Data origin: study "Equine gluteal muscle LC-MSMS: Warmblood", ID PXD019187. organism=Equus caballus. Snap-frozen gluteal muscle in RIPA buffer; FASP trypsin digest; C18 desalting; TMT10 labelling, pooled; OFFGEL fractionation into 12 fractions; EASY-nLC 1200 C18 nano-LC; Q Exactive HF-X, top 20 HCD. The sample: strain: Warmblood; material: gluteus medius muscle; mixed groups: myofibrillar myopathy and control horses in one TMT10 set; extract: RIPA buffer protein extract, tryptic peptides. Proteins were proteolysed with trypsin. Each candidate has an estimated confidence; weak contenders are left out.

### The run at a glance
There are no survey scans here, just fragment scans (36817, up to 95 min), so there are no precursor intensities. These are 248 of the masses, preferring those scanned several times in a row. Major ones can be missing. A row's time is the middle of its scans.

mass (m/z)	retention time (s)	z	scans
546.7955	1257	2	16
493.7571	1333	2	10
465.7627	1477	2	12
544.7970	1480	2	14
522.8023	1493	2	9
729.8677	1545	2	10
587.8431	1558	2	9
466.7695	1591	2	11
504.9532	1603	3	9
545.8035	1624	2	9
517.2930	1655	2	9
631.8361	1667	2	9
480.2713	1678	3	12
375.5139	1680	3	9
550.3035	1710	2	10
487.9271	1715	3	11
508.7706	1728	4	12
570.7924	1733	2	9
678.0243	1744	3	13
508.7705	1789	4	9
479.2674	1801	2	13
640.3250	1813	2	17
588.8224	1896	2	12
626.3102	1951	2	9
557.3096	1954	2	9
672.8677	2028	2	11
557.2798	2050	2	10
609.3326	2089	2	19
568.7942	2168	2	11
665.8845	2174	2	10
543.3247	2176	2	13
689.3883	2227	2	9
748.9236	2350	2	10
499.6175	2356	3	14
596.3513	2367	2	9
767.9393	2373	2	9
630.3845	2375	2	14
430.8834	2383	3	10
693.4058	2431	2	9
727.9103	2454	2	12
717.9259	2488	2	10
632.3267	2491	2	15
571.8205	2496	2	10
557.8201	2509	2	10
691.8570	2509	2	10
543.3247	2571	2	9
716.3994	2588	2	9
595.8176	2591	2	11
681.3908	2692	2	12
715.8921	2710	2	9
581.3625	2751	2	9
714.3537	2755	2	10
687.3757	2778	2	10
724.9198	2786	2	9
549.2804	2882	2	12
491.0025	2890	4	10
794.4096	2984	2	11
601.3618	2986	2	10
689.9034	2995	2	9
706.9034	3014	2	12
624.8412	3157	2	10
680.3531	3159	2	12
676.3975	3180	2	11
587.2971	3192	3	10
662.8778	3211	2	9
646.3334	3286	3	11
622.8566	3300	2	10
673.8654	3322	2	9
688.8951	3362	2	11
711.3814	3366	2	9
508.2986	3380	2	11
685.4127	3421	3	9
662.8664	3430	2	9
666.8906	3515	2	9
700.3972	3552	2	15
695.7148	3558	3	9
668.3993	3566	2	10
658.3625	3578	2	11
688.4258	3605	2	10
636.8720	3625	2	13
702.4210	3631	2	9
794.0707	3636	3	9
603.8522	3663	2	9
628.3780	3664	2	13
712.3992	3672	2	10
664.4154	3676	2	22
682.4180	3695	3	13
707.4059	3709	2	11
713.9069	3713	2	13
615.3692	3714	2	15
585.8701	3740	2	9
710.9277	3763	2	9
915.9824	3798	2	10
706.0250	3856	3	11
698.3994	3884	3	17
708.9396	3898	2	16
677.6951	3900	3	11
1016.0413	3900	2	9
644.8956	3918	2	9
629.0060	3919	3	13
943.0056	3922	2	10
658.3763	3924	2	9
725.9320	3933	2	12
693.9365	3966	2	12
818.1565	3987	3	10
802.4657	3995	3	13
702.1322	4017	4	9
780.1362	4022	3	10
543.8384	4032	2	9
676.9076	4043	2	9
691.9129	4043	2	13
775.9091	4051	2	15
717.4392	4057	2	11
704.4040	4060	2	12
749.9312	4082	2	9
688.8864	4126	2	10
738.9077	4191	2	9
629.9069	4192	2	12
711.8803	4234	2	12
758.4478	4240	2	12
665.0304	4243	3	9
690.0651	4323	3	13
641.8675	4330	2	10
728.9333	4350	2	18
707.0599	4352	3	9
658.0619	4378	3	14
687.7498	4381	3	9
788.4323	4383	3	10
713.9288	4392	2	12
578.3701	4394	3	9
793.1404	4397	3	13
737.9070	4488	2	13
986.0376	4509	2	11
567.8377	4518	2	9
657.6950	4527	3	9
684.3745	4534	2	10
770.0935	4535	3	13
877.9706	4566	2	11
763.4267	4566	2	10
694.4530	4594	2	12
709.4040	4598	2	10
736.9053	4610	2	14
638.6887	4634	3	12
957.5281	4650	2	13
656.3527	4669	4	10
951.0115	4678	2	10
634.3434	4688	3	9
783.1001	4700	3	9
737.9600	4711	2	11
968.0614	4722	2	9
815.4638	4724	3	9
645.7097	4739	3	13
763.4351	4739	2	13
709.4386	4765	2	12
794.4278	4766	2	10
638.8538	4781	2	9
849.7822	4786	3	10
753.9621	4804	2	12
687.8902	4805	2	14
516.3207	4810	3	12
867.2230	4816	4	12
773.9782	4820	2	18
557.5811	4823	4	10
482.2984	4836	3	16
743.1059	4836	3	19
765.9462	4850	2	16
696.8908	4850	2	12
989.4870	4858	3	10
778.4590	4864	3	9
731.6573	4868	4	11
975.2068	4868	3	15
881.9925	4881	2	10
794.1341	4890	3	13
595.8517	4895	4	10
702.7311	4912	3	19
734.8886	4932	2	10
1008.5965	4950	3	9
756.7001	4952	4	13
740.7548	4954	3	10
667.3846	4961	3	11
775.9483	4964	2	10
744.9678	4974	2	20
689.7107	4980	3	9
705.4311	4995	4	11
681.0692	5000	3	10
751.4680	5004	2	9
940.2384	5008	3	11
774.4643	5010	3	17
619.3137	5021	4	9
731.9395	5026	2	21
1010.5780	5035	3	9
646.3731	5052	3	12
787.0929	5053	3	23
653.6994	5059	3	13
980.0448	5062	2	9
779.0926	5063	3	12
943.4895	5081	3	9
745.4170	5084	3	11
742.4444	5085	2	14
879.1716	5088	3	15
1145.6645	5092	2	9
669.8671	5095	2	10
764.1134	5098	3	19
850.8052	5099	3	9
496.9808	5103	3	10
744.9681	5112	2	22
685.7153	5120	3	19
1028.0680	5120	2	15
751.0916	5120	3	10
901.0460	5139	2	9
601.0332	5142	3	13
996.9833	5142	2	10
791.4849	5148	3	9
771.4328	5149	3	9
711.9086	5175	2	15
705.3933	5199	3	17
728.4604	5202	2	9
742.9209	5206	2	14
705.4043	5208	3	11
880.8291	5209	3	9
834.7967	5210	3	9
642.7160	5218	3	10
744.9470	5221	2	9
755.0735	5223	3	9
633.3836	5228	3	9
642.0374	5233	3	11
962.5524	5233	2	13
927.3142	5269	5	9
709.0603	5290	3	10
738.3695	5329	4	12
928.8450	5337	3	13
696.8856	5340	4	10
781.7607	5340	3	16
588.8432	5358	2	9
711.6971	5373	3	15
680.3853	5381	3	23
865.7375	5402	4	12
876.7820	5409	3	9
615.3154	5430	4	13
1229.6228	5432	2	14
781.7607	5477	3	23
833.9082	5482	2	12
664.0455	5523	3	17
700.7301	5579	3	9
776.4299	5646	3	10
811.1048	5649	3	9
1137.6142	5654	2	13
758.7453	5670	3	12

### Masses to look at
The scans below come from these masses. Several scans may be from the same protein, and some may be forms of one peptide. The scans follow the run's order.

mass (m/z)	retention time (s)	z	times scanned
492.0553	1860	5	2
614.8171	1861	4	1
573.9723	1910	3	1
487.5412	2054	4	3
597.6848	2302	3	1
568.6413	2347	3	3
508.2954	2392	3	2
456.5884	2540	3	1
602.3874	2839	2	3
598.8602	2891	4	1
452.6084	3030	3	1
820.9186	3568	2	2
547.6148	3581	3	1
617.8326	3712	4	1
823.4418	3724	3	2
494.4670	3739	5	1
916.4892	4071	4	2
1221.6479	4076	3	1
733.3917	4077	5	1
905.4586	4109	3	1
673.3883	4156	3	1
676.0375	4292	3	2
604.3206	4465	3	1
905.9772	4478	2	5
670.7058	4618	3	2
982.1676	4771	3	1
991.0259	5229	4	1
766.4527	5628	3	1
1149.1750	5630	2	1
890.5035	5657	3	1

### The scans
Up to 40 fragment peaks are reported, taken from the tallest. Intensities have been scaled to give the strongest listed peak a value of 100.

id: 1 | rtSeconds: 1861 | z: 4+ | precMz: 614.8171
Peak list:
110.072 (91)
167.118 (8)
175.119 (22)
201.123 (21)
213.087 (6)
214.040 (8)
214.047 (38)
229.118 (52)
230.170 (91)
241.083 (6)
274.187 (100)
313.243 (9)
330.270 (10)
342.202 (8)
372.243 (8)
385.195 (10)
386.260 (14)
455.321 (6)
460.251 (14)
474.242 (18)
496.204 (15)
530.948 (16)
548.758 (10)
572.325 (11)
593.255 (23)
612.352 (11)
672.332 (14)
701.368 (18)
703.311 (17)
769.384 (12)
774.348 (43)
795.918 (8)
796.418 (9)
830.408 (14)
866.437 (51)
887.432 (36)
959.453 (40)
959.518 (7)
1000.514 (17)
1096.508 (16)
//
Marked peaks:
  175.119 y1
  274.187 y2
  460.251 y4
  672.332 y6
  769.384 y7
  385.195 y7 2+
  866.437 y8
  612.352 y9 2+
  372.243 b2
  572.325 b4
  701.368 b5
  830.408 b6
  959.453 b7
  1096.508 b8
  548.758 b8 2+
  795.918 b10 2+
  530.948 b10 3+
  213.087 int PD
  455.321 int K[TMT6plex]P
  496.204 int PPDAD
  593.255 int PPPDAD
  110.072 imm H
  230.170 intact tag
  796.418 b10 2+ isotope
Sequence: [TMT6plex]-AAAEEEEHHK[TMT6plex]PPPDADVR
Probability correct: 0.99

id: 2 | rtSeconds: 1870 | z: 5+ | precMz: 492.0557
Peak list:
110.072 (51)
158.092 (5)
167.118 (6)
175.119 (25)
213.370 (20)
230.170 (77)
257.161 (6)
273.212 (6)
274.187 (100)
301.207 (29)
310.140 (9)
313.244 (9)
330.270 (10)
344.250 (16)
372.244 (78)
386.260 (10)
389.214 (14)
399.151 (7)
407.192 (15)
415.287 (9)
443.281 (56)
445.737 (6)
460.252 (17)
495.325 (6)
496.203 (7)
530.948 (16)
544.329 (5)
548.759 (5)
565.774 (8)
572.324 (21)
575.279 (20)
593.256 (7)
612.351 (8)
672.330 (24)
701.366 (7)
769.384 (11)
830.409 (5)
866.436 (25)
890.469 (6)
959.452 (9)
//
The same neutral mass as scan 1, in a different charge state and at about the same time. The peaks in common include scan 1's b10 3+, y1, y2, y4, y6, y7, y8 and y9 2+.
Marked peaks:
  175.119 y1
  274.187 y2
  389.214 y3
  460.252 y4
  575.279 y5
  672.330 y6
  769.384 y7
  866.436 y8
  612.351 y9 2+
  301.207 b1
  372.244 b2
  443.281 b3
  572.324 b4
  701.366 b5
  830.409 b6
  959.452 b7
  548.759 b8 2+
  530.948 b10 3+
  158.092 y1-NH3
  257.161 y2-NH3
  273.212 a1
  344.250 a2
  415.287 a3
  544.329 a4
  310.140 int PPD
  399.151 int PDAD
  407.192 int PPPD
  495.325 int HK[TMT6plex]
  496.203 int PPDAD
  593.256 int PPPDAD
  110.072 imm H
  230.170 intact tag
Sequence: [TMT6plex]-AAAEEEEHHK[TMT6plex]PPPDADVR
Probability correct: 0.99

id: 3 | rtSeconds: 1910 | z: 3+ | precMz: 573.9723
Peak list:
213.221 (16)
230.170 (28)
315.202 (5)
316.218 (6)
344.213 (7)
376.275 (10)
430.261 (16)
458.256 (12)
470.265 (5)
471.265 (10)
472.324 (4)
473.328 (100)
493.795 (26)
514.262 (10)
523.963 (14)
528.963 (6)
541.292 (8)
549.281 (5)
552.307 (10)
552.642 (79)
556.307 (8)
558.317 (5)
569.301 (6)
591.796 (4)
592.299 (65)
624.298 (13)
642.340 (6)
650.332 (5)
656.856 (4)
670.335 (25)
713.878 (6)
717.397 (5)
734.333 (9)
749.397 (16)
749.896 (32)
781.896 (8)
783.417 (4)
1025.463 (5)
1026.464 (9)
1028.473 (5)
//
Marked peaks:
  376.275 y1
  473.328 y2
  717.397 y4
  493.795 y6 2+
  558.317 y7 2+
  344.213 b1
  458.256 b2
  734.333 b4
  624.298 b8 2+
  541.292 b3-CH4SO
  670.335 b4-CH4SO
  783.417 b5-CH4SO
  316.218 a1
  430.261 a2
  552.642 precursor-CH4SO 3+
  514.262 int IRED
  230.170 intact tag
Sequence: [TMT6plex]-NNM[Oxidation]EIREDPK[TMT6plex]
Probability correct: 0.99

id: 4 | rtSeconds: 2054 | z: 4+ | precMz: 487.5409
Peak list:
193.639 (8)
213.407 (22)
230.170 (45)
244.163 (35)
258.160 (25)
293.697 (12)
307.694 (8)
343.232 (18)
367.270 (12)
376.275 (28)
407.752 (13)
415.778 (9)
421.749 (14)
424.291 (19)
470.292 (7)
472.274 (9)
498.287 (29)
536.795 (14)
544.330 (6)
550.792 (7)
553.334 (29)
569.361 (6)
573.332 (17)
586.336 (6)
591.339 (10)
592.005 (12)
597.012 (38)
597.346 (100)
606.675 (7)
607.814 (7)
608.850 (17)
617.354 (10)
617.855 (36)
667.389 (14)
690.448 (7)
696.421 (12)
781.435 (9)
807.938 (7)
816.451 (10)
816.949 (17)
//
Marked peaks:
  376.275 y1
  367.270 y2 2+
  424.291 y3 2+
  553.334 y5 2+
  617.855 y6 2+
  667.389 y7 2+
  193.639 b1 2+
  258.160 b2 2+
  307.694 b3 2+
  421.749 b5 2+
  550.792 b7 2+
  607.814 b8 2+
  415.778 y3-NH3 2+
  544.330 y5-H2O 2+
  608.850 y6-H2O 2+
  498.287 b2-NH3
  696.421 b4-NH3
  230.170 intact tag
Sequence: [TMT6plex]-REVVEEENK[TMT6plex]K[TMT6plex]
Probability correct: 0.99

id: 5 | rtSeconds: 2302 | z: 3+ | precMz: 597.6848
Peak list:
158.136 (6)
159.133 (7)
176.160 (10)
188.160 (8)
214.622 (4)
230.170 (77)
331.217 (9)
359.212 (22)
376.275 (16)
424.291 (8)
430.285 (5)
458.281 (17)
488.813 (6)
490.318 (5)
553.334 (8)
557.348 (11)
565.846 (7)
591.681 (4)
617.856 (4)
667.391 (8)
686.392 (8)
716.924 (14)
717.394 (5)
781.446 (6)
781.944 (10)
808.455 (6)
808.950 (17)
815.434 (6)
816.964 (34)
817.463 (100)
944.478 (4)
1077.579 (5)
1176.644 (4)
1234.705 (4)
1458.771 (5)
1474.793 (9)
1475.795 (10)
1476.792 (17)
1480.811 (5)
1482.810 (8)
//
Against scan 4, the neutral mass is about 156.10 Da lighter. Shared peaks include scan 4's y1, y3 2+, y5 2+, y6 2+ and y7 2+.
Marked peaks:
  376.275 y1
  424.291 y3 2+
  488.813 y4 2+
  553.334 y5 2+
  1234.705 y6
  617.856 y6 2+
  667.391 y7 2+
  716.924 y8 2+
  359.212 b1
  458.281 b2
  557.348 b3
  686.392 b4
  815.434 b5
  944.478 b6
  331.217 a1
  430.285 a2
  591.681 precursor-H2O 3+
  230.170 intact tag
Sequence: [TMT6plex]-EVVEEENK[TMT6plex]K[TMT6plex]
Probability correct: 0.98

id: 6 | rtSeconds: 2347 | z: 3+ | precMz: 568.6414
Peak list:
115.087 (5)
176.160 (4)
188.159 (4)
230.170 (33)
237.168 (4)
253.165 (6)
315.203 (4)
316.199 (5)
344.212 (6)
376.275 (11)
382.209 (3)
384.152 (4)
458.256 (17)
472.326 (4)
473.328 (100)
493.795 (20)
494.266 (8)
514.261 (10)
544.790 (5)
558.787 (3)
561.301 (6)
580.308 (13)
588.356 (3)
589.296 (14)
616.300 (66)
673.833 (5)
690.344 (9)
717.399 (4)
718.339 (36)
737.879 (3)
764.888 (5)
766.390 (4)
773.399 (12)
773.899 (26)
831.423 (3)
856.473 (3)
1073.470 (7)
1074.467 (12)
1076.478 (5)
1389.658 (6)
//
Compared with scan 3, the neutral mass is about 15.99 Da lighter. The peaks in common include that scan's b1, b2, y1, y2, y4 and y6 2+. Shifted by that mass, divided by the ion's charge: scan 3's b4 to 718.339, b8 2+ to 616.300.
Marked peaks:
  376.275 y1
  473.328 y2
  237.168 y2 2+
  588.356 y3
  717.399 y4
  493.795 y6 2+
  344.212 b1
  458.256 b2
  589.296 b3
  718.339 b4
  831.423 b5
  494.266 b6 2+
  558.787 b7 2+
  616.300 b8 2+
  856.473 y5-NH3
  561.301 a3
  690.344 a4
  514.261 int IRED
  230.170 intact tag
Sequence: [TMT6plex]-NNMEIREDPK[TMT6plex]
Probability correct: 0.99

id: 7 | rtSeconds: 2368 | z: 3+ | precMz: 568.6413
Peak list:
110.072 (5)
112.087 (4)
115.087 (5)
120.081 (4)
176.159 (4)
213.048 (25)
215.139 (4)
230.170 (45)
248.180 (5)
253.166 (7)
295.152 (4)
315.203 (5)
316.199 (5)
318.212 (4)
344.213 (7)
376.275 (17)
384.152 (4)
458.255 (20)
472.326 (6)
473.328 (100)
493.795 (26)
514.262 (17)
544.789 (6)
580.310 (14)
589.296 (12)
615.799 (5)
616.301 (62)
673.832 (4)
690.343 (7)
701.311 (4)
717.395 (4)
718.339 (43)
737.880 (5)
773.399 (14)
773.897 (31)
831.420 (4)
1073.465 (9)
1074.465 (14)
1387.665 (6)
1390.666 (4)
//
Same precursor as scan 6 and at about the same time. The peaks in common include scan 6's b3, b4, b5, b8 2+, y1, y2, y4 and y6 2+.
Marked peaks:
  376.275 y1
  473.328 y2
  717.395 y4
  493.795 y6 2+
  344.213 b1
  458.255 b2
  589.296 b3
  718.339 b4
  831.420 b5
  616.301 b8 2+
  701.311 b4-NH3
  690.343 a4
  514.262 int IRED
  112.087 imm R-NH3
  230.170 intact tag
Sequence: [TMT6plex]-NNMEIREDPK[TMT6plex]
Probability correct: 0.99

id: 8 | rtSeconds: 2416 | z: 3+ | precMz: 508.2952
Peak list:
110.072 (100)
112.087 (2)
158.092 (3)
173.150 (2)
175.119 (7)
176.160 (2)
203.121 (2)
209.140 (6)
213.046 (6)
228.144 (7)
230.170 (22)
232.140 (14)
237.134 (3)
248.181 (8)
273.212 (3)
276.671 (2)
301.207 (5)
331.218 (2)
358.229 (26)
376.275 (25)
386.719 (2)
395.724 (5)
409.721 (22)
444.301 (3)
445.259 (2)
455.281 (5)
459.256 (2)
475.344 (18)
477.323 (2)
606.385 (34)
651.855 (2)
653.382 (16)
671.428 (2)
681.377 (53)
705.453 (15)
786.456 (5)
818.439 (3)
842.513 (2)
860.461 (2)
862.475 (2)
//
Marked peaks:
  376.275 y1
  475.344 y2
  606.385 y3
  705.453 y4
  842.513 y5
  301.207 b1
  358.229 b2
  455.281 b3
  681.377 b5
  818.439 b6
  409.721 b6 2+
  459.256 b7 2+
  273.212 a1
  653.382 a5
  209.140 int HV-CO
  237.134 int HV
  110.072 imm H
  230.170 intact tag
Sequence: [TMT6plex]-AGPPEHVMVK[TMT6plex]
Probability correct: 0.99

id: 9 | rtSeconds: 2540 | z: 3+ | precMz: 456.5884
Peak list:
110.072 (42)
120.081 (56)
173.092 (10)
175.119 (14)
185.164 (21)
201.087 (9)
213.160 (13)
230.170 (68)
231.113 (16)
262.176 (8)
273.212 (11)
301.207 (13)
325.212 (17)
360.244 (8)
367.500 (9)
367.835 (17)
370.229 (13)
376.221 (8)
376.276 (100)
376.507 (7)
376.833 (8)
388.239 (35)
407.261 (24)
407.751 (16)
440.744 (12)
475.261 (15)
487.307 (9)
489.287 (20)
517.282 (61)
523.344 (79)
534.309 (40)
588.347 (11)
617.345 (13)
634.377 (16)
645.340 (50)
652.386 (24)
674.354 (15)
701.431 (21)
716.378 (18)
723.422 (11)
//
Marked peaks:
  376.276 y1
  523.344 y2
  262.176 y2 2+
  652.386 y3
  723.422 y4
  301.207 b1
  388.239 b2
  517.282 b3
  645.340 b4
  716.378 b5
  634.377 y3-H2O
  370.229 b2-H2O
  273.212 a1
  360.244 a2
  489.287 a3
  617.345 a4
  173.092 int AE-CO
  201.087 int AE
  120.081 imm F
  230.170 intact tag
Sequence: [TMT6plex]-ASEQAEFK[TMT6plex]
Probability correct: 0.99

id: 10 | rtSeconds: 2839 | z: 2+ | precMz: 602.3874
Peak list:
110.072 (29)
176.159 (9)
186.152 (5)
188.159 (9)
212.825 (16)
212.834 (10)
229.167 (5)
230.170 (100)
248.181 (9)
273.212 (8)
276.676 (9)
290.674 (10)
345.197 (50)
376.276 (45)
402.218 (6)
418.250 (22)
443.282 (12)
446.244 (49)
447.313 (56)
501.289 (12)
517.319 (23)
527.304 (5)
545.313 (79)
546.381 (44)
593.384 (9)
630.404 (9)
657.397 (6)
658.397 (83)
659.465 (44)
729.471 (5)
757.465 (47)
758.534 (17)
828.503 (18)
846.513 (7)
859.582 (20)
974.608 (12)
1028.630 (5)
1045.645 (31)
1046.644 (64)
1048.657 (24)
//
Marked peaks:
  376.276 y1
  447.313 y2
  546.381 y3
  659.465 y4
  758.534 y5
  859.582 y6
  345.197 b1
  446.244 b2
  545.313 b3
  658.397 b4
  757.465 b5
  828.503 b6
  527.304 b3-H2O
  418.250 a2
  517.319 a3
  630.404 a4
  729.471 a5
  593.384 precursor-H2O 2+
  230.170 intact tag
Sequence: [TMT6plex]-DTVIVAK[TMT6plex]
Probability correct: 0.99

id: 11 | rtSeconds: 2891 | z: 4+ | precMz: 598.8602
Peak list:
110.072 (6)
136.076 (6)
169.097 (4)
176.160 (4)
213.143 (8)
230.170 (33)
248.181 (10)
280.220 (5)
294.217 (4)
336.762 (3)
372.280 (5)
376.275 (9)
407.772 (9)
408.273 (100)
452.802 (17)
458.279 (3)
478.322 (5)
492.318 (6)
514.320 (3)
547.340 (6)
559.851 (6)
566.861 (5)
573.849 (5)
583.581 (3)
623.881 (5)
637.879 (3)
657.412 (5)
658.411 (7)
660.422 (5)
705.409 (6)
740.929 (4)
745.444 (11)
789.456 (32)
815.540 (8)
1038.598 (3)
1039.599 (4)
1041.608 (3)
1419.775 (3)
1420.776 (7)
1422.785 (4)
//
Marked peaks:
  376.275 y1
  547.340 y3
  452.802 y4 2+
  559.851 y6 2+
  623.881 y7 2+
  705.409 y8 2+
  740.929 y9 2+
  789.456 y10 2+
  294.217 b1 2+
  815.540 b3
  408.273 b3 2+
  492.318 b5 2+
  573.849 b6 2+
  637.879 b7 2+
  169.097 int PA
  136.076 imm Y
  230.170 intact tag
Sequence: [TMT6plex]-K[TMT6plex]LDPAYQVDK[TMT6plex]GNK[TMT6plex]
Probability correct: 0.99

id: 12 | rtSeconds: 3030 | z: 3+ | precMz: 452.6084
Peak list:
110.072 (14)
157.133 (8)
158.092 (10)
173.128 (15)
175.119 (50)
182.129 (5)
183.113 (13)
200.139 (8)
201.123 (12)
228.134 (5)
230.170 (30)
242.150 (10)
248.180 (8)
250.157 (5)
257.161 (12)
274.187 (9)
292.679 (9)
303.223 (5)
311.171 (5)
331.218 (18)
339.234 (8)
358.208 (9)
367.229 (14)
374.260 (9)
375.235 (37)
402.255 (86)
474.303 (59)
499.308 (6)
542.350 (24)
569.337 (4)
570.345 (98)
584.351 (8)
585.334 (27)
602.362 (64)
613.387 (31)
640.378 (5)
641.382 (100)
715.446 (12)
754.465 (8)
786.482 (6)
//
Marked peaks:
  175.119 y1
  274.187 y2
  375.235 y3
  474.303 y4
  602.362 y5
  715.446 y6
  786.482 y7
  331.218 b1
  402.255 b2
  499.308 b3
  570.345 b4
  641.382 b5
  754.465 b6
  158.092 y1-NH3
  257.161 y2-NH3
  358.208 y3-NH3
  584.351 y5-H2O
  585.334 y5-NH3
  292.679 y5-H2O 2+
  303.223 a1
  374.260 a2
  542.350 a4
  613.387 a5
  173.128 int VT-CO
  183.113 int VT-H2O
  200.139 int QV-CO
  201.123 int VT
  228.134 int QV
  242.150 int LQ
  311.171 int APAA
  230.170 intact tag
Sequence: [TMT6plex]-TAPAALQVTVR
Probability correct: 0.99

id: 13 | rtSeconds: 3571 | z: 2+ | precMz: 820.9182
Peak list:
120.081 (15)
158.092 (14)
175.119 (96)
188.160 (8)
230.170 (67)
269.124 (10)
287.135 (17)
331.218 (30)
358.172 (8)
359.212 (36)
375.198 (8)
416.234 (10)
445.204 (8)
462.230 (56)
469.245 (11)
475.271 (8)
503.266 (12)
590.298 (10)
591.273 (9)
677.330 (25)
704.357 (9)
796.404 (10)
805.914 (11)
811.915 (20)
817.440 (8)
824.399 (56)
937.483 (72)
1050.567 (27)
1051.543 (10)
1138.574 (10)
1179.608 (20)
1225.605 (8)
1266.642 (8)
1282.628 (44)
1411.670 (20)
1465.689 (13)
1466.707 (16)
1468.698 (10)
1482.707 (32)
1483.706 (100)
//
Marked peaks:
  175.119 y1
  375.198 y3
  462.230 y4
  591.273 y5
  704.357 y6
  817.440 y7
  1051.543 y9
  1138.574 y10
  1225.605 y11
  1282.628 y12
  359.212 b1
  416.234 b2
  503.266 b3
  590.298 b4
  677.330 b5
  824.399 b6
  937.483 b7
  1050.567 b8
  1179.608 b9
  1266.642 b10
  158.092 y1-NH3
  287.135 y2-NH3
  358.172 y3-NH3
  445.204 y4-NH3
  331.218 a1
  475.271 a3
  796.404 a6
  811.915 precursor-H2O 2+
  120.081 imm F
  230.170 intact tag
Sequence: [TMT6plex]-EGSSSFLIESAER
Probability correct: 0.99

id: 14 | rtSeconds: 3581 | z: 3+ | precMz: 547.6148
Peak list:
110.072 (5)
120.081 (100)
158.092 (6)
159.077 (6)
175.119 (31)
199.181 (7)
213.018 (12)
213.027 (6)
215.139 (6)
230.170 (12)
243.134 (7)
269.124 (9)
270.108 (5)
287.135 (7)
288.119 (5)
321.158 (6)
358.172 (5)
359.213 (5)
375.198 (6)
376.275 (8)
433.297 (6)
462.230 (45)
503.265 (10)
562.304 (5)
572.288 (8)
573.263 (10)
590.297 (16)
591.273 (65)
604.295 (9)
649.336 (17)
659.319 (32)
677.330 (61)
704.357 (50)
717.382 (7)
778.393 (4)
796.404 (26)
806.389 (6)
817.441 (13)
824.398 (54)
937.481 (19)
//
The same neutral mass as scan 13, at another charge and at about the same time. The peaks in common include scan 13's b6, b7, y1, y3, y4, y5, y6 and y7.
Marked peaks:
  175.119 y1
  375.198 y3
  462.230 y4
  591.273 y5
  704.357 y6
  817.441 y7
  359.213 b1
  503.265 b3
  590.297 b4
  677.330 b5
  824.398 b6
  937.481 b7
  158.092 y1-NH3
  287.135 y2-NH3
  358.172 y3-NH3
  573.263 y5-H2O
  604.295 y11-H2O 2+
  572.288 b4-H2O
  659.319 b5-H2O
  806.389 b6-H2O
  562.304 a4
  649.336 a5
  796.404 a6
  159.077 int SA
  215.139 int IE-CO
  243.134 int IE
  270.108 int ESA-H2O
  288.119 int ESA
  120.081 imm F
  230.170 intact tag
Sequence: [TMT6plex]-EGSSSFLIESAER
Probability correct: 0.99

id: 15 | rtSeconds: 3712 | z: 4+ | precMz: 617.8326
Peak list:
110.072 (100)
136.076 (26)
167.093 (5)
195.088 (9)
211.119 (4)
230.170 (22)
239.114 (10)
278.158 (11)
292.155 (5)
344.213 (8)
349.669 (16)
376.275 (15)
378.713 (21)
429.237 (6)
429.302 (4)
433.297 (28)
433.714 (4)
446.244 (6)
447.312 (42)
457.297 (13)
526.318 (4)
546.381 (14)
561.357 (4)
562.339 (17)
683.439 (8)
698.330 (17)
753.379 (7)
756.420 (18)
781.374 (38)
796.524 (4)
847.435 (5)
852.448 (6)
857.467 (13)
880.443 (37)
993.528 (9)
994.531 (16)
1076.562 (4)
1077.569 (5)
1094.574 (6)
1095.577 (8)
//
Marked peaks:
  376.275 y1
  433.297 y2
  546.381 y3
  683.439 y4
  796.524 y5
  446.244 b2
  292.155 b3 2+
  698.330 b4
  349.669 b4 2+
  433.714 b6 2+
  110.072 imm H
  136.076 imm Y
  230.170 intact tag
Sequence: [TMT6plex]-ESHDPASNVYTLELHIGK[TMT6plex]
Probability correct: 0.99

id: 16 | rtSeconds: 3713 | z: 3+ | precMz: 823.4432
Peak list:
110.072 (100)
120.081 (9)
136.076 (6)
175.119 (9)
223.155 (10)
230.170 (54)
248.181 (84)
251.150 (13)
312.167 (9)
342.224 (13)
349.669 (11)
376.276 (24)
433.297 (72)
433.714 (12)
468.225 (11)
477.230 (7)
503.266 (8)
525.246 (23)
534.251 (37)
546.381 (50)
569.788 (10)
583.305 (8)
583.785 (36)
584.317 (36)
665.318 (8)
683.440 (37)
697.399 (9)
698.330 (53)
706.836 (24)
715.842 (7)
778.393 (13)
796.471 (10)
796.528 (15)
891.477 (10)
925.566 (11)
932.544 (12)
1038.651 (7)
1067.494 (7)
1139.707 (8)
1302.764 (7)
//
The same neutral mass as scan 15, in a different charge state and at about the same time. Shared peaks include scan 15's b4, b4 2+, b6 2+, y1, y2, y3, y4 and y5.
Marked peaks:
  376.276 y1
  433.297 y2
  546.381 y3
  683.440 y4
  342.224 y4 2+
  796.528 y5
  925.566 y6
  1038.651 y7
  1139.707 y8
  1302.764 y9
  583.305 b3
  698.330 b4
  349.669 b4 2+
  433.714 b6 2+
  477.230 b7 2+
  1067.494 b8
  534.251 b8 2+
  583.785 b9 2+
  665.318 b10 2+
  715.842 b11 2+
  468.225 b7-H2O 2+
  525.246 b8-H2O 2+
  706.836 b11-H2O 2+
  223.155 int LH-CO
  251.150 int LH
  110.072 imm H
  136.076 imm Y
  230.170 intact tag
Sequence: [TMT6plex]-ESHDPASNVYTLELHIGK[TMT6plex]
Probability correct: 0.99

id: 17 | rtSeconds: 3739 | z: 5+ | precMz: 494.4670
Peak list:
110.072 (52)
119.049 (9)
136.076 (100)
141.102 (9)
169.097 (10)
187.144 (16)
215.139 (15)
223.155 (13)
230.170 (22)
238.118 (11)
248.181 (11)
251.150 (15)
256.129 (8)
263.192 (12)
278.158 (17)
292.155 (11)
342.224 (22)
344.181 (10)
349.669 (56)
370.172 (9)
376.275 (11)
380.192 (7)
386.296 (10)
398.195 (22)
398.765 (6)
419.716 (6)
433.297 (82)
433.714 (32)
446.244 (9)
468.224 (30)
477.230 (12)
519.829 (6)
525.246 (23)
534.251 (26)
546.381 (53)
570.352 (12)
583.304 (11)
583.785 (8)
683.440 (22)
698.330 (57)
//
The same neutral mass as scan 15, in a different charge state and at about the same time. Recurring here: that scan's b3 2+, b4, b4 2+, b6 2+, y1, y2, y3 and y4.
Marked peaks:
  376.275 y1
  433.297 y2
  546.381 y3
  683.440 y4
  342.224 y4 2+
  398.765 y5 2+
  519.829 y7 2+
  570.352 y8 2+
  446.244 b2
  583.304 b3
  292.155 b3 2+
  698.330 b4
  349.669 b4 2+
  398.195 b5 2+
  433.714 b6 2+
  477.230 b7 2+
  534.251 b8 2+
  583.785 b9 2+
  468.224 b7-H2O 2+
  525.246 b8-H2O 2+
  141.102 int PA-CO
  169.097 int PA
  187.144 int TL-CO
  215.139 int TL
  223.155 int LH-CO
  238.118 int PAS-H2O
  251.150 int LH
  256.129 int PAS
  344.181 int TLE
  370.172 int PASN
  380.192 int ELH
  110.072 imm H
  136.076 imm Y
  230.170 intact tag
Sequence: [TMT6plex]-ESHDPASNVYTLELHIGK[TMT6plex]
Probability correct: 0.99

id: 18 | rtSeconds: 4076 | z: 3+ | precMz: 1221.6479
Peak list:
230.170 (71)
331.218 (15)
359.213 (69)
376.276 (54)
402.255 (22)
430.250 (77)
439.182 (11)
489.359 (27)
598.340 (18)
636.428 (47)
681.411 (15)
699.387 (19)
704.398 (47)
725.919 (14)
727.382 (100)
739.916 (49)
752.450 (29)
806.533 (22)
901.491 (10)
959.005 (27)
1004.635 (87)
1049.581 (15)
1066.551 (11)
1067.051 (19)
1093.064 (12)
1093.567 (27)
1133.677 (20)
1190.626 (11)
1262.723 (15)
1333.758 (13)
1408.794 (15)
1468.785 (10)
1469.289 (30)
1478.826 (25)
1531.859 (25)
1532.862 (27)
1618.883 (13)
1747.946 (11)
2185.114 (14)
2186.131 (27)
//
Marked peaks:
  376.276 y1
  489.359 y2
  636.428 y3
  806.533 y5
  1004.635 y7
  1133.677 y8
  1262.723 y9
  1333.758 y10
  1531.859 y12
  1618.883 y13
  2185.114 y18
  1093.064 y18 2+
  1468.785 y23 2+
  359.213 b1
  430.250 b2
  598.340 b4
  727.382 b5
  704.398 b9 2+
  1478.826 b10
  739.916 b10 2+
  901.491 b13 2+
  959.005 b14 2+
  1066.551 b16 2+
  331.218 a1
  402.255 a2
  699.387 a5
  439.182 int PPED
  681.411 int EPPK[TMT6plex]
  752.450 int PPK[TMT6plex]EA
  230.170 intact tag
  1067.051 b16 2+ isotope
  1093.567 y18 2+ isotope
  1469.289 y23 2+ isotope
  1532.862 y12 isotope
  2186.131 y18 isotope
Sequence: [TMT6plex]-EAPAEPPK[TMT6plex]EAPPEDQSPTAEEPTGIFLK[TMT6plex]
Probability correct: 0.99

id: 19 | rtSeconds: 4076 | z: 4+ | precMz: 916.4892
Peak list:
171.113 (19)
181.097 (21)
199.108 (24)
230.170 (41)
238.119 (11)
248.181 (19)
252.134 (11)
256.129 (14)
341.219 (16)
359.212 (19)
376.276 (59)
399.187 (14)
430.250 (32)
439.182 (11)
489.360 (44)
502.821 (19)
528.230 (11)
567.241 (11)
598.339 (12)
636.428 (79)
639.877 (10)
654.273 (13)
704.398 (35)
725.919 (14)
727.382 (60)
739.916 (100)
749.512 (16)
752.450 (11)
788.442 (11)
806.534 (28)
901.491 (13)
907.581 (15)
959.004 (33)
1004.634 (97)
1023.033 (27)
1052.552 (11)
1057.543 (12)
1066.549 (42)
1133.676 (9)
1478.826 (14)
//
The same neutral mass as scan 18, at another charge and at about the same time. Recurring here: that scan's b14 2+, b16 2+, y1, y2, y3, y5, y7 and y8.
Marked peaks:
  376.276 y1
  489.360 y2
  636.428 y3
  749.512 y4
  806.534 y5
  907.581 y6
  1004.634 y7
  502.821 y7 2+
  1133.676 y8
  359.212 b1
  430.250 b2
  598.339 b4
  727.382 b5
  639.877 b8 2+
  704.398 b9 2+
  1478.826 b10
  739.916 b10 2+
  788.442 b11 2+
  901.491 b13 2+
  959.004 b14 2+
  1023.033 b15 2+
  1066.549 b16 2+
  1057.543 b16-H2O 2+
  171.113 int GI
  181.097 int PT-H2O
  199.108 int PT
  238.119 int PTG-H2O
  256.129 int PTG
  399.187 int PTAE
  439.182 int PPED
  528.230 int PTAEE
  567.241 int PPEDQ
  654.273 int PPEDQS
  752.450 int PPK[TMT6plex]EA
  230.170 intact tag
Sequence: [TMT6plex]-EAPAEPPK[TMT6plex]EAPPEDQSPTAEEPTGIFLK[TMT6plex]
Probability correct: 0.99

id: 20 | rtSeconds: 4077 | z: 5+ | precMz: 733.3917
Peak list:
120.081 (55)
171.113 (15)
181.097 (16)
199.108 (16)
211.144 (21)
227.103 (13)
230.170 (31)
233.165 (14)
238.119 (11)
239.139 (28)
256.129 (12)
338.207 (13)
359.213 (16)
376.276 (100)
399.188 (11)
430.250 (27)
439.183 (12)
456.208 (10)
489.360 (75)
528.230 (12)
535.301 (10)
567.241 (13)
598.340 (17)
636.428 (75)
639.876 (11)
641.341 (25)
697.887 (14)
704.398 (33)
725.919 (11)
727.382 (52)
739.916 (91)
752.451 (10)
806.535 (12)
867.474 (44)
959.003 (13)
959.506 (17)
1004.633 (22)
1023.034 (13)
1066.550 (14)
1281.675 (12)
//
The same neutral mass as scan 18, at another charge and at about the same time. The peaks in common include scan 18's b10 2+, b14 2+, b16 2+, y1, y2, y3, y5 and y7.
Marked peaks:
  376.276 y1
  489.360 y2
  636.428 y3
  806.535 y5
  1004.633 y7
  359.213 b1
  430.250 b2
  598.340 b4
  727.382 b5
  639.876 b8 2+
  704.398 b9 2+
  739.916 b10 2+
  959.003 b14 2+
  1023.034 b15 2+
  1066.550 b16 2+
  171.113 int GI
  181.097 int PT-H2O
  199.108 int PT
  227.103 int EP
  238.119 int PTG-H2O
  256.129 int PTG
  399.188 int PTAE
  439.183 int PPED
  528.230 int PTAEE
  567.241 int PPEDQ
  752.451 int PPK[TMT6plex]EA
  120.081 imm F
  230.170 intact tag
  959.506 b14 2+ isotope
Sequence: [TMT6plex]-EAPAEPPK[TMT6plex]EAPPEDQSPTAEEPTGIFLK[TMT6plex]
Probability correct: 0.99

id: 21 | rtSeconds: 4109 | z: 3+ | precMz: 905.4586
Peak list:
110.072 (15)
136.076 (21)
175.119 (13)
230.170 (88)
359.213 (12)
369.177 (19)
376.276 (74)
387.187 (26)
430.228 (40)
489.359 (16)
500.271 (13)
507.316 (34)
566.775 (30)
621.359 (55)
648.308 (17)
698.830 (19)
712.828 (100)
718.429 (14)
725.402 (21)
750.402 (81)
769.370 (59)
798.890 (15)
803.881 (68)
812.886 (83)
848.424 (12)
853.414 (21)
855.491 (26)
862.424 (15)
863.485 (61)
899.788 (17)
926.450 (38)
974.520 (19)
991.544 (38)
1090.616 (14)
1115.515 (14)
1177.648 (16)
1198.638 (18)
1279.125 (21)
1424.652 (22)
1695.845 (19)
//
Marked peaks:
  376.276 y1
  507.316 y2
  621.359 y3
  750.402 y4
  863.485 y5
  991.544 y6
  1090.616 y7
  1177.648 y8
  359.213 b1
  430.228 b6 2+
  566.775 b9 2+
  648.308 b10 2+
  1424.652 b11
  712.828 b11 2+
  769.370 b12 2+
  812.886 b13 2+
  862.424 b14 2+
  926.450 b15 2+
  974.520 y6-NH3
  1115.515 b9-NH3
  803.881 b13-H2O 2+
  853.414 b14-H2O 2+
  899.788 precursor-NH3 3+
  136.076 imm Y
  230.170 intact tag
Sequence: [TMT6plex]-EAARSDSGEYELSVQIENMK[TMT6plex]
Probability correct: 0.99

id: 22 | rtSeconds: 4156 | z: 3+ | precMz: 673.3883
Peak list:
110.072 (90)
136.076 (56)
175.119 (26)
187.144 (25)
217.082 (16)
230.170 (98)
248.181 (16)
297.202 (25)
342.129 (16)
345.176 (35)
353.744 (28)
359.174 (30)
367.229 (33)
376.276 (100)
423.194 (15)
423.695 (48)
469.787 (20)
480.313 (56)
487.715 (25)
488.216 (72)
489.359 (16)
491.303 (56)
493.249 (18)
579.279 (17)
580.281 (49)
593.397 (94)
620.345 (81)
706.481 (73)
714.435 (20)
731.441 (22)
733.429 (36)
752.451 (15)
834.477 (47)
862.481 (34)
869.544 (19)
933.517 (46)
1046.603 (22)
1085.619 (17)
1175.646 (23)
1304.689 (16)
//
Marked peaks:
  376.276 y1
  491.303 y2
  620.345 y3
  733.429 y4
  834.477 y5
  367.229 b1
  480.313 b2
  593.397 b3
  297.202 b3 2+
  706.481 b4
  353.744 b4 2+
  869.544 b5
  1085.619 b7
  469.787 b6-H2O 2+
  217.082 int SE
  110.072 imm H
  136.076 imm Y
  230.170 intact tag
Sequence: [TMT6plex]-HILIYSEVTLEDK[TMT6plex]
Probability correct: 0.99

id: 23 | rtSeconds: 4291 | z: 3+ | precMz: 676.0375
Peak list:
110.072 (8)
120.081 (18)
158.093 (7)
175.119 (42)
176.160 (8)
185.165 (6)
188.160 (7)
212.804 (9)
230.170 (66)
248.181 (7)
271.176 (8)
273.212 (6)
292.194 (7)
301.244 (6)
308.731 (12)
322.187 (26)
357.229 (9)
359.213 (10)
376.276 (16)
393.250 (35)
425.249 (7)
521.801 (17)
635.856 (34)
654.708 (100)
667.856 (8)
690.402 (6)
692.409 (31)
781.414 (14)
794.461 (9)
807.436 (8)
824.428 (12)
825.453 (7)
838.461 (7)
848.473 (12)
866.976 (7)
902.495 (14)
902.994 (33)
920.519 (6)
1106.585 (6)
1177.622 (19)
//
Marked peaks:
  175.119 y1
  692.409 y6
  807.436 y7
  1177.622 y11
  825.453 y13 2+
  425.249 b3 2+
  920.519 b4
  1106.585 b6
  667.856 b8 2+
  158.093 y1-NH3
  271.176 y2-NH3
  654.708 precursor-CH4SO 3+
  120.081 imm F
  230.170 intact tag
Sequence: [TMT6plex]-M[Oxidation]K[TMT6plex]DAGELDFSGLLR
Probability correct: 0.99

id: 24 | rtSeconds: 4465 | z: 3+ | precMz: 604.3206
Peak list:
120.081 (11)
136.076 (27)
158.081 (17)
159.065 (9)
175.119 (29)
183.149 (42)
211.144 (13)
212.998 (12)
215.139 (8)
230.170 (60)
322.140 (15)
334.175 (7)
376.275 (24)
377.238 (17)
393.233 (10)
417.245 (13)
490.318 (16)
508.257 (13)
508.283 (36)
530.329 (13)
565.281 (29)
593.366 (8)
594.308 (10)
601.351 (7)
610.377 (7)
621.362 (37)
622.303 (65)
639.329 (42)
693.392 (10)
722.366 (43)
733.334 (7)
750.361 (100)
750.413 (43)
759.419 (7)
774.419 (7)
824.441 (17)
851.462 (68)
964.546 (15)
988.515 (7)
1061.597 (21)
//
Marked peaks:
  175.119 y1
  417.245 y3
  530.329 y4
  693.392 y5
  750.413 y6
  851.462 y7
  964.546 y8
  1061.597 y9
  393.233 b1
  508.257 b2
  565.281 b3
  622.303 b4
  750.361 b5
  733.334 b5-NH3
  594.308 a4
  722.366 a5
  183.149 int PL-CO
  211.144 int PL
  215.139 int LT
  322.140 int TGY
  334.175 int GYL
  136.076 imm Y
  230.170 intact tag
Sequence: [TMT6plex]-YDGGQPLTGYLLER
Probability correct: 0.99

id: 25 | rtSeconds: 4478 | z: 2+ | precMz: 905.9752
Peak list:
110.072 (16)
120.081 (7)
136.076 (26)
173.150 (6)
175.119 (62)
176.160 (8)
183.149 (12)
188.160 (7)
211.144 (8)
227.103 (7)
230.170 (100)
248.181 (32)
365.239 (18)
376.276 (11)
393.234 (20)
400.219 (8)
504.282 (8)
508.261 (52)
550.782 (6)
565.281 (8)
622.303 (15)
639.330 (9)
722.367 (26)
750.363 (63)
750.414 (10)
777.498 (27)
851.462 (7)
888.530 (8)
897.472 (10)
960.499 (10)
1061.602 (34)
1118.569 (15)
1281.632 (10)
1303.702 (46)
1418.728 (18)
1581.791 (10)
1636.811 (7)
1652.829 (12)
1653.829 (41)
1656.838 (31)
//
Same neutral mass as scan 24, at another charge and at about the same time. Recurring here: that scan's b2, b3, b4, b5, y1, y6, y7 and y9.
Marked peaks:
  175.119 y1
  750.414 y6
  851.462 y7
  1061.602 y9
  1303.702 y12
  1418.728 y13
  393.234 b1
  508.261 b2
  565.281 b3
  622.303 b4
  750.363 b5
  960.499 b7
  1118.569 b9
  1281.632 b10
  400.219 y3-NH3
  365.239 a1
  722.367 a5
  897.472 precursor-NH3 2+
  183.149 int PL-CO
  211.144 int PL
  136.076 imm Y
  230.170 intact tag
Sequence: [TMT6plex]-YDGGQPLTGYLLER
Probability correct: 0.99

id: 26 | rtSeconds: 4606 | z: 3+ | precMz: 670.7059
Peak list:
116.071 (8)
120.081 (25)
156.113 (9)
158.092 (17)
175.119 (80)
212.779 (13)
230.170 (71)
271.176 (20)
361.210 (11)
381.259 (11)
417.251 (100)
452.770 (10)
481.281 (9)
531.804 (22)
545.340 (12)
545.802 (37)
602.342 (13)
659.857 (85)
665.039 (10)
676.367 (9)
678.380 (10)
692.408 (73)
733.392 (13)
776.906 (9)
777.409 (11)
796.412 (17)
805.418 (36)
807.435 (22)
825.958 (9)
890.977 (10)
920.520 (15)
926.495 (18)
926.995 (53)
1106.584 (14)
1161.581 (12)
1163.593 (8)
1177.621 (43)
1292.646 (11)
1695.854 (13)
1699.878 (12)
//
Against scan 23, this peptide measures about 15.99 Da lighter. Shared peaks include scan 23's y1, y6, y7 and y11. Moved by the same mass, divided by the ion's charge: scan 23's b3 2+ to 417.251, b8 2+ to 659.857.
Marked peaks:
  175.119 y1
  545.340 y5
  692.408 y6
  807.435 y7
  920.520 y8
  1106.584 y10
  1177.621 y11
  1292.646 y12
  361.210 b1
  417.251 b3 2+
  452.770 b4 2+
  481.281 b5 2+
  545.802 b6 2+
  602.342 b7 2+
  659.857 b8 2+
  733.392 b9 2+
  776.906 b10 2+
  805.418 b11 2+
  158.092 y1-NH3
  271.176 y2-NH3
  796.412 b11-H2O 2+
  665.039 precursor-NH3 3+
  120.081 imm F
  230.170 intact tag
  777.409 b10 2+ isotope
Sequence: [TMT6plex]-MK[TMT6plex]DAGELDFSGLLR
Probability correct: 0.99

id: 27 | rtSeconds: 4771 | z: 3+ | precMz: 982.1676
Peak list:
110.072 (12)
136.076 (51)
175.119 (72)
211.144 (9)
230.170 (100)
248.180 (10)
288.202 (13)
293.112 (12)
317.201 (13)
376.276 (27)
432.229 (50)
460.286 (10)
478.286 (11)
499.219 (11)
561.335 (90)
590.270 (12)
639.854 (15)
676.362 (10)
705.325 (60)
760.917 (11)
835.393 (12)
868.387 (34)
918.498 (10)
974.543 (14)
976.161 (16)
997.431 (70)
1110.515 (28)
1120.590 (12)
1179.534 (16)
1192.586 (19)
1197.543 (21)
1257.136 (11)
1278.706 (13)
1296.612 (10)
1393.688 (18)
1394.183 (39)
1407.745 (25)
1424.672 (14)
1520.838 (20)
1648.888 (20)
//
Marked peaks:
  175.119 y1
  288.202 y2
  460.286 y4
  561.335 y5
  676.362 y6
  1278.706 y9
  639.854 y9 2+
  1407.745 y10
  1520.838 y11
  760.917 y11 2+
  1648.888 y12
  974.543 y15 2+
  1120.590 y17 2+
  1257.136 y20 2+
  317.201 b1
  432.229 b2
  705.325 b5
  868.387 b6
  997.431 b7
  1110.515 b8
  1197.543 b9
  1296.612 b10
  1424.672 b11
  1192.586 b17 2+
  1179.534 b9-H2O
  976.161 precursor-H2O 3+
  293.112 int EY
  136.076 imm Y
  230.170 intact tag
Sequence: [TMT6plex]-SDSGEYELSVQIENMK[TMT6plex]DTATIR
Probability correct: 0.99

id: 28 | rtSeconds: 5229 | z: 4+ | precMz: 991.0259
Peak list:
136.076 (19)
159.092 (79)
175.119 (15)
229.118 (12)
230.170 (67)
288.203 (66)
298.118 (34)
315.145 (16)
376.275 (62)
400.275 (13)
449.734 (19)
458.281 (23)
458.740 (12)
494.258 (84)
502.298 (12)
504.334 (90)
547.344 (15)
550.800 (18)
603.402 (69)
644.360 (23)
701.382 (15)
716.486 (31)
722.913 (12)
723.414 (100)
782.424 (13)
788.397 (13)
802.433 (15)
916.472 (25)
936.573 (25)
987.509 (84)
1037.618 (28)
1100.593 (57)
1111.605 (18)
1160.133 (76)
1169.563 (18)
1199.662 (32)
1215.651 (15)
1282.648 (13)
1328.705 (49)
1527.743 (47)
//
Marked peaks:
  376.275 y1
  504.334 y2
  603.402 y3
  716.486 y4
  936.573 y6
  1037.618 y7
  1111.605 y16 2+
  1160.133 y17 2+
  458.281 b2
  644.360 b3
  701.382 b4
  802.433 b5
  916.472 b6
  987.509 b7
  1100.593 b8
  1199.662 b9
  1328.705 b10
  1215.651 y18-NH3 2+
  229.118 int VE
  315.145 int WQ
  782.424 int PPK[TMT6plex]DD
  136.076 imm Y
  159.092 imm W
  230.170 intact tag
Sequence: [TMT6plex]-EVWGTNALVEWQPPK[TMT6plex]DDGNSEITGYLVQK[TMT6plex]
Probability correct: 0.99

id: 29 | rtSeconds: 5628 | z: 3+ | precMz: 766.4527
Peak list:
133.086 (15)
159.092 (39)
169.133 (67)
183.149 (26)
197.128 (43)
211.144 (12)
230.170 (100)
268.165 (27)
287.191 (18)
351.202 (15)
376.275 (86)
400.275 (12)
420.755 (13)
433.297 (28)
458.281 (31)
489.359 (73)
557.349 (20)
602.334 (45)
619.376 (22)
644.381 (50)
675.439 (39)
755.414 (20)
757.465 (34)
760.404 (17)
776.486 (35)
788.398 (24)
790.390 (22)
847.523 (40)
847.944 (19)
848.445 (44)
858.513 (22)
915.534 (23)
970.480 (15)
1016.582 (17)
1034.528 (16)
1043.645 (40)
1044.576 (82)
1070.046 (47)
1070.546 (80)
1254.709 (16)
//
Marked peaks:
  376.275 y1
  489.359 y2
  675.439 y3
  776.486 y4
  847.523 y5
  1043.645 y7
  458.281 b2
  557.349 b3
  644.381 b4
  757.465 b5
  858.513 b6
  915.534 b7
  1044.576 b8
  1254.709 b10
  1016.582 a8
  169.133 int PV-CO
  183.149 int PL-CO
  197.128 int PV
  211.144 int PL
  268.165 int PVA
  159.092 imm W
  230.170 intact tag
Sequence: [TMT6plex]-LDVSITGEPLPVATWLK[TMT6plex]
Probability correct: 0.99

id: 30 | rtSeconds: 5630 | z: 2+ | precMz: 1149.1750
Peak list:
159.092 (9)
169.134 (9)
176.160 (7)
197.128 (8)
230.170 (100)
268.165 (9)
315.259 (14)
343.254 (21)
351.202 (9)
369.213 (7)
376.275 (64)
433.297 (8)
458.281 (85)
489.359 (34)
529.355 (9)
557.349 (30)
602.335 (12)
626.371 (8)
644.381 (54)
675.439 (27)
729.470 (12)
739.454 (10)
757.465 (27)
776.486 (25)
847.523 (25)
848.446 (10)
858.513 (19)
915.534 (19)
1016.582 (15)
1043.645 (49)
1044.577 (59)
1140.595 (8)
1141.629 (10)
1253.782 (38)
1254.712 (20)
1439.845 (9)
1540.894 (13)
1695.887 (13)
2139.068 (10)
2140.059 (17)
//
Same neutral mass as scan 29, in a different charge state and at about the same time. Recurring here: that scan's b8, b10, y1, y2, y3, y4, y5 and y7.
Marked peaks:
  376.275 y1
  489.359 y2
  675.439 y3
  776.486 y4
  847.523 y5
  1043.645 y7
  1253.782 y9
  1439.845 y11
  1540.894 y12
  343.254 b1
  458.281 b2
  557.349 b3
  644.381 b4
  757.465 b5
  858.513 b6
  915.534 b7
  1044.577 b8
  1141.629 b9
  1254.712 b10
  626.371 b4-H2O
  739.454 b5-H2O
  315.259 a1
  529.355 a3
  729.470 a5
  1016.582 a8
  169.134 int PV-CO
  197.128 int PV
  268.165 int PVA
  369.213 int PVAT
  159.092 imm W
  230.170 intact tag
Sequence: [TMT6plex]-LDVSITGEPLPVATWLK[TMT6plex]
Probability correct: 0.99

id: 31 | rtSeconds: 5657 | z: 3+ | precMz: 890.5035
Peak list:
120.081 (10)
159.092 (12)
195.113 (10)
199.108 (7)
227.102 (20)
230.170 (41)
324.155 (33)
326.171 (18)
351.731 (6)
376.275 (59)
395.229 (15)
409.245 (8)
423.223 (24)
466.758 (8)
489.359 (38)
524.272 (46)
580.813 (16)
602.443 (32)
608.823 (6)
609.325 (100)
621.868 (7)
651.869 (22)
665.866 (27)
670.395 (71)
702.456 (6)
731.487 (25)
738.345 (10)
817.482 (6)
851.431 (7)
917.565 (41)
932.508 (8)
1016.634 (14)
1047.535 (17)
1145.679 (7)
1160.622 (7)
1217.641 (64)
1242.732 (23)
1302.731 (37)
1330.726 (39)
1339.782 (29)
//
Marked peaks:
  376.275 y1
  489.359 y2
  602.443 y3
  731.487 y4
  917.565 y5
  1016.634 y6
  1145.679 y7
  1242.732 y8
  621.868 y8 2+
  1339.782 y9
  670.395 y9 2+
  702.456 b2
  351.731 b2 2+
  817.482 b3
  409.245 b3 2+
  932.508 b4
  466.758 b4 2+
  1047.535 b5
  524.272 b5 2+
  1160.622 b6
  580.813 b6 2+
  1217.641 b7
  609.325 b7 2+
  1330.726 b8
  665.866 b8 2+
  1302.731 a8
  195.113 int PP
  199.108 int PE-CO
  227.102 int PE
  324.155 int PPE
  326.171 int PEV
  423.223 int PPEV
  738.345 int PPEVWE
  159.092 imm W
  230.170 intact tag
Sequence: [TMT6plex]-K[TMT6plex]DDDDLGIPPEVWELLK[TMT6plex]
Probability correct: 0.99

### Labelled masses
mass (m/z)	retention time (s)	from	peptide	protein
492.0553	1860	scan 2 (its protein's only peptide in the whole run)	[TMT6plex]-AAAEEEEHHK[TMT6plex]PPPDADVR	SLC16A3 (rests on one peptide)
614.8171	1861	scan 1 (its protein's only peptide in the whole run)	[TMT6plex]-AAAEEEEHHK[TMT6plex]PPPDADVR	SLC16A3 (rests on one peptide)
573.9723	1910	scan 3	[TMT6plex]-NNM[Oxidation]EIREDPK[TMT6plex]	MYBPC2
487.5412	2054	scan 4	[TMT6plex]-REVVEEENK[TMT6plex]K[TMT6plex]	MYBPC2
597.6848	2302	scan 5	[TMT6plex]-EVVEEENK[TMT6plex]K[TMT6plex]	MYBPC2
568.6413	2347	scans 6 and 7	[TMT6plex]-NNMEIREDPK[TMT6plex]	MYBPC2
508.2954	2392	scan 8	[TMT6plex]-AGPPEHVMVK[TMT6plex]	MYBPC2
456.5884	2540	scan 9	[TMT6plex]-ASEQAEFK[TMT6plex]	MYBPC2
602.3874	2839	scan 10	[TMT6plex]-DTVIVAK[TMT6plex]	MYBPC2
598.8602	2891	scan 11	[TMT6plex]-K[TMT6plex]LDPAYQVDK[TMT6plex]GNK[TMT6plex]	MYBPC2
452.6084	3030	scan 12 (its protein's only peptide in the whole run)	[TMT6plex]-TAPAALQVTVR	PDHB (rests on one peptide)
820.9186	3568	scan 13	[TMT6plex]-EGSSSFLIESAER	MYBPC2
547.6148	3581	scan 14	[TMT6plex]-EGSSSFLIESAER	MYBPC2
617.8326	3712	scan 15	[TMT6plex]-ESHDPASNVYTLELHIGK[TMT6plex]	MYBPC2
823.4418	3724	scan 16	[TMT6plex]-ESHDPASNVYTLELHIGK[TMT6plex]	MYBPC2
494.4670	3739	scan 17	[TMT6plex]-ESHDPASNVYTLELHIGK[TMT6plex]	MYBPC2
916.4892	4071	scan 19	[TMT6plex]-EAPAEPPK[TMT6plex]EAPPEDQSPTAEEPTGIFLK[TMT6plex]	MYBPC2
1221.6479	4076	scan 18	[TMT6plex]-EAPAEPPK[TMT6plex]EAPPEDQSPTAEEPTGIFLK[TMT6plex]	MYBPC2
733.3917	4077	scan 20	[TMT6plex]-EAPAEPPK[TMT6plex]EAPPEDQSPTAEEPTGIFLK[TMT6plex]	MYBPC2
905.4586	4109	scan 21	[TMT6plex]-EAARSDSGEYELSVQIENMK[TMT6plex]	MYBPC2
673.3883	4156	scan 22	[TMT6plex]-HILIYSEVTLEDK[TMT6plex]	MYBPC2
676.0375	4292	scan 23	[TMT6plex]-M[Oxidation]K[TMT6plex]DAGELDFSGLLR	MYBPC2
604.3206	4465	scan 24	[TMT6plex]-YDGGQPLTGYLLER	MYBPC2
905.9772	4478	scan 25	[TMT6plex]-YDGGQPLTGYLLER	MYBPC2
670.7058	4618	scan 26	[TMT6plex]-MK[TMT6plex]DAGELDFSGLLR	MYBPC2
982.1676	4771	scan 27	[TMT6plex]-SDSGEYELSVQIENMK[TMT6plex]DTATIR	MYBPC2
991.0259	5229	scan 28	[TMT6plex]-EVWGTNALVEWQPPK[TMT6plex]DDGNSEITGYLVQK[TMT6plex]	MYBPC2
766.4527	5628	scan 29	[TMT6plex]-LDVSITGEPLPVATWLK[TMT6plex]	MYBPC2
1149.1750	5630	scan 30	[TMT6plex]-LDVSITGEPLPVATWLK[TMT6plex]	MYBPC2
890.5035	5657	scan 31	[TMT6plex]-K[TMT6plex]DDDDLGIPPEVWELLK[TMT6plex]	MYBPC2

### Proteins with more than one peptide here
- Scans 3, 4, 5, 6, 7, 8, 9, 10, 11, 13, 14, 15, 16, 17, 18, 19, 20, 21, 22, 23, 24, 25, 26, 27, 28, 29, 30 and 31: 18 peptides of Myosin-binding protein C, fast-type (MYBPC2, A0A9L0SFH1). These scans cover residues 71-98, 110-116, 150-167, 218-231, 233-242, 245-261, 303-315, 446-458, 494-501, 606-622, 640-652, 706-719, 943-968, 975-1013 and 1126-1135 of its 1183 residues.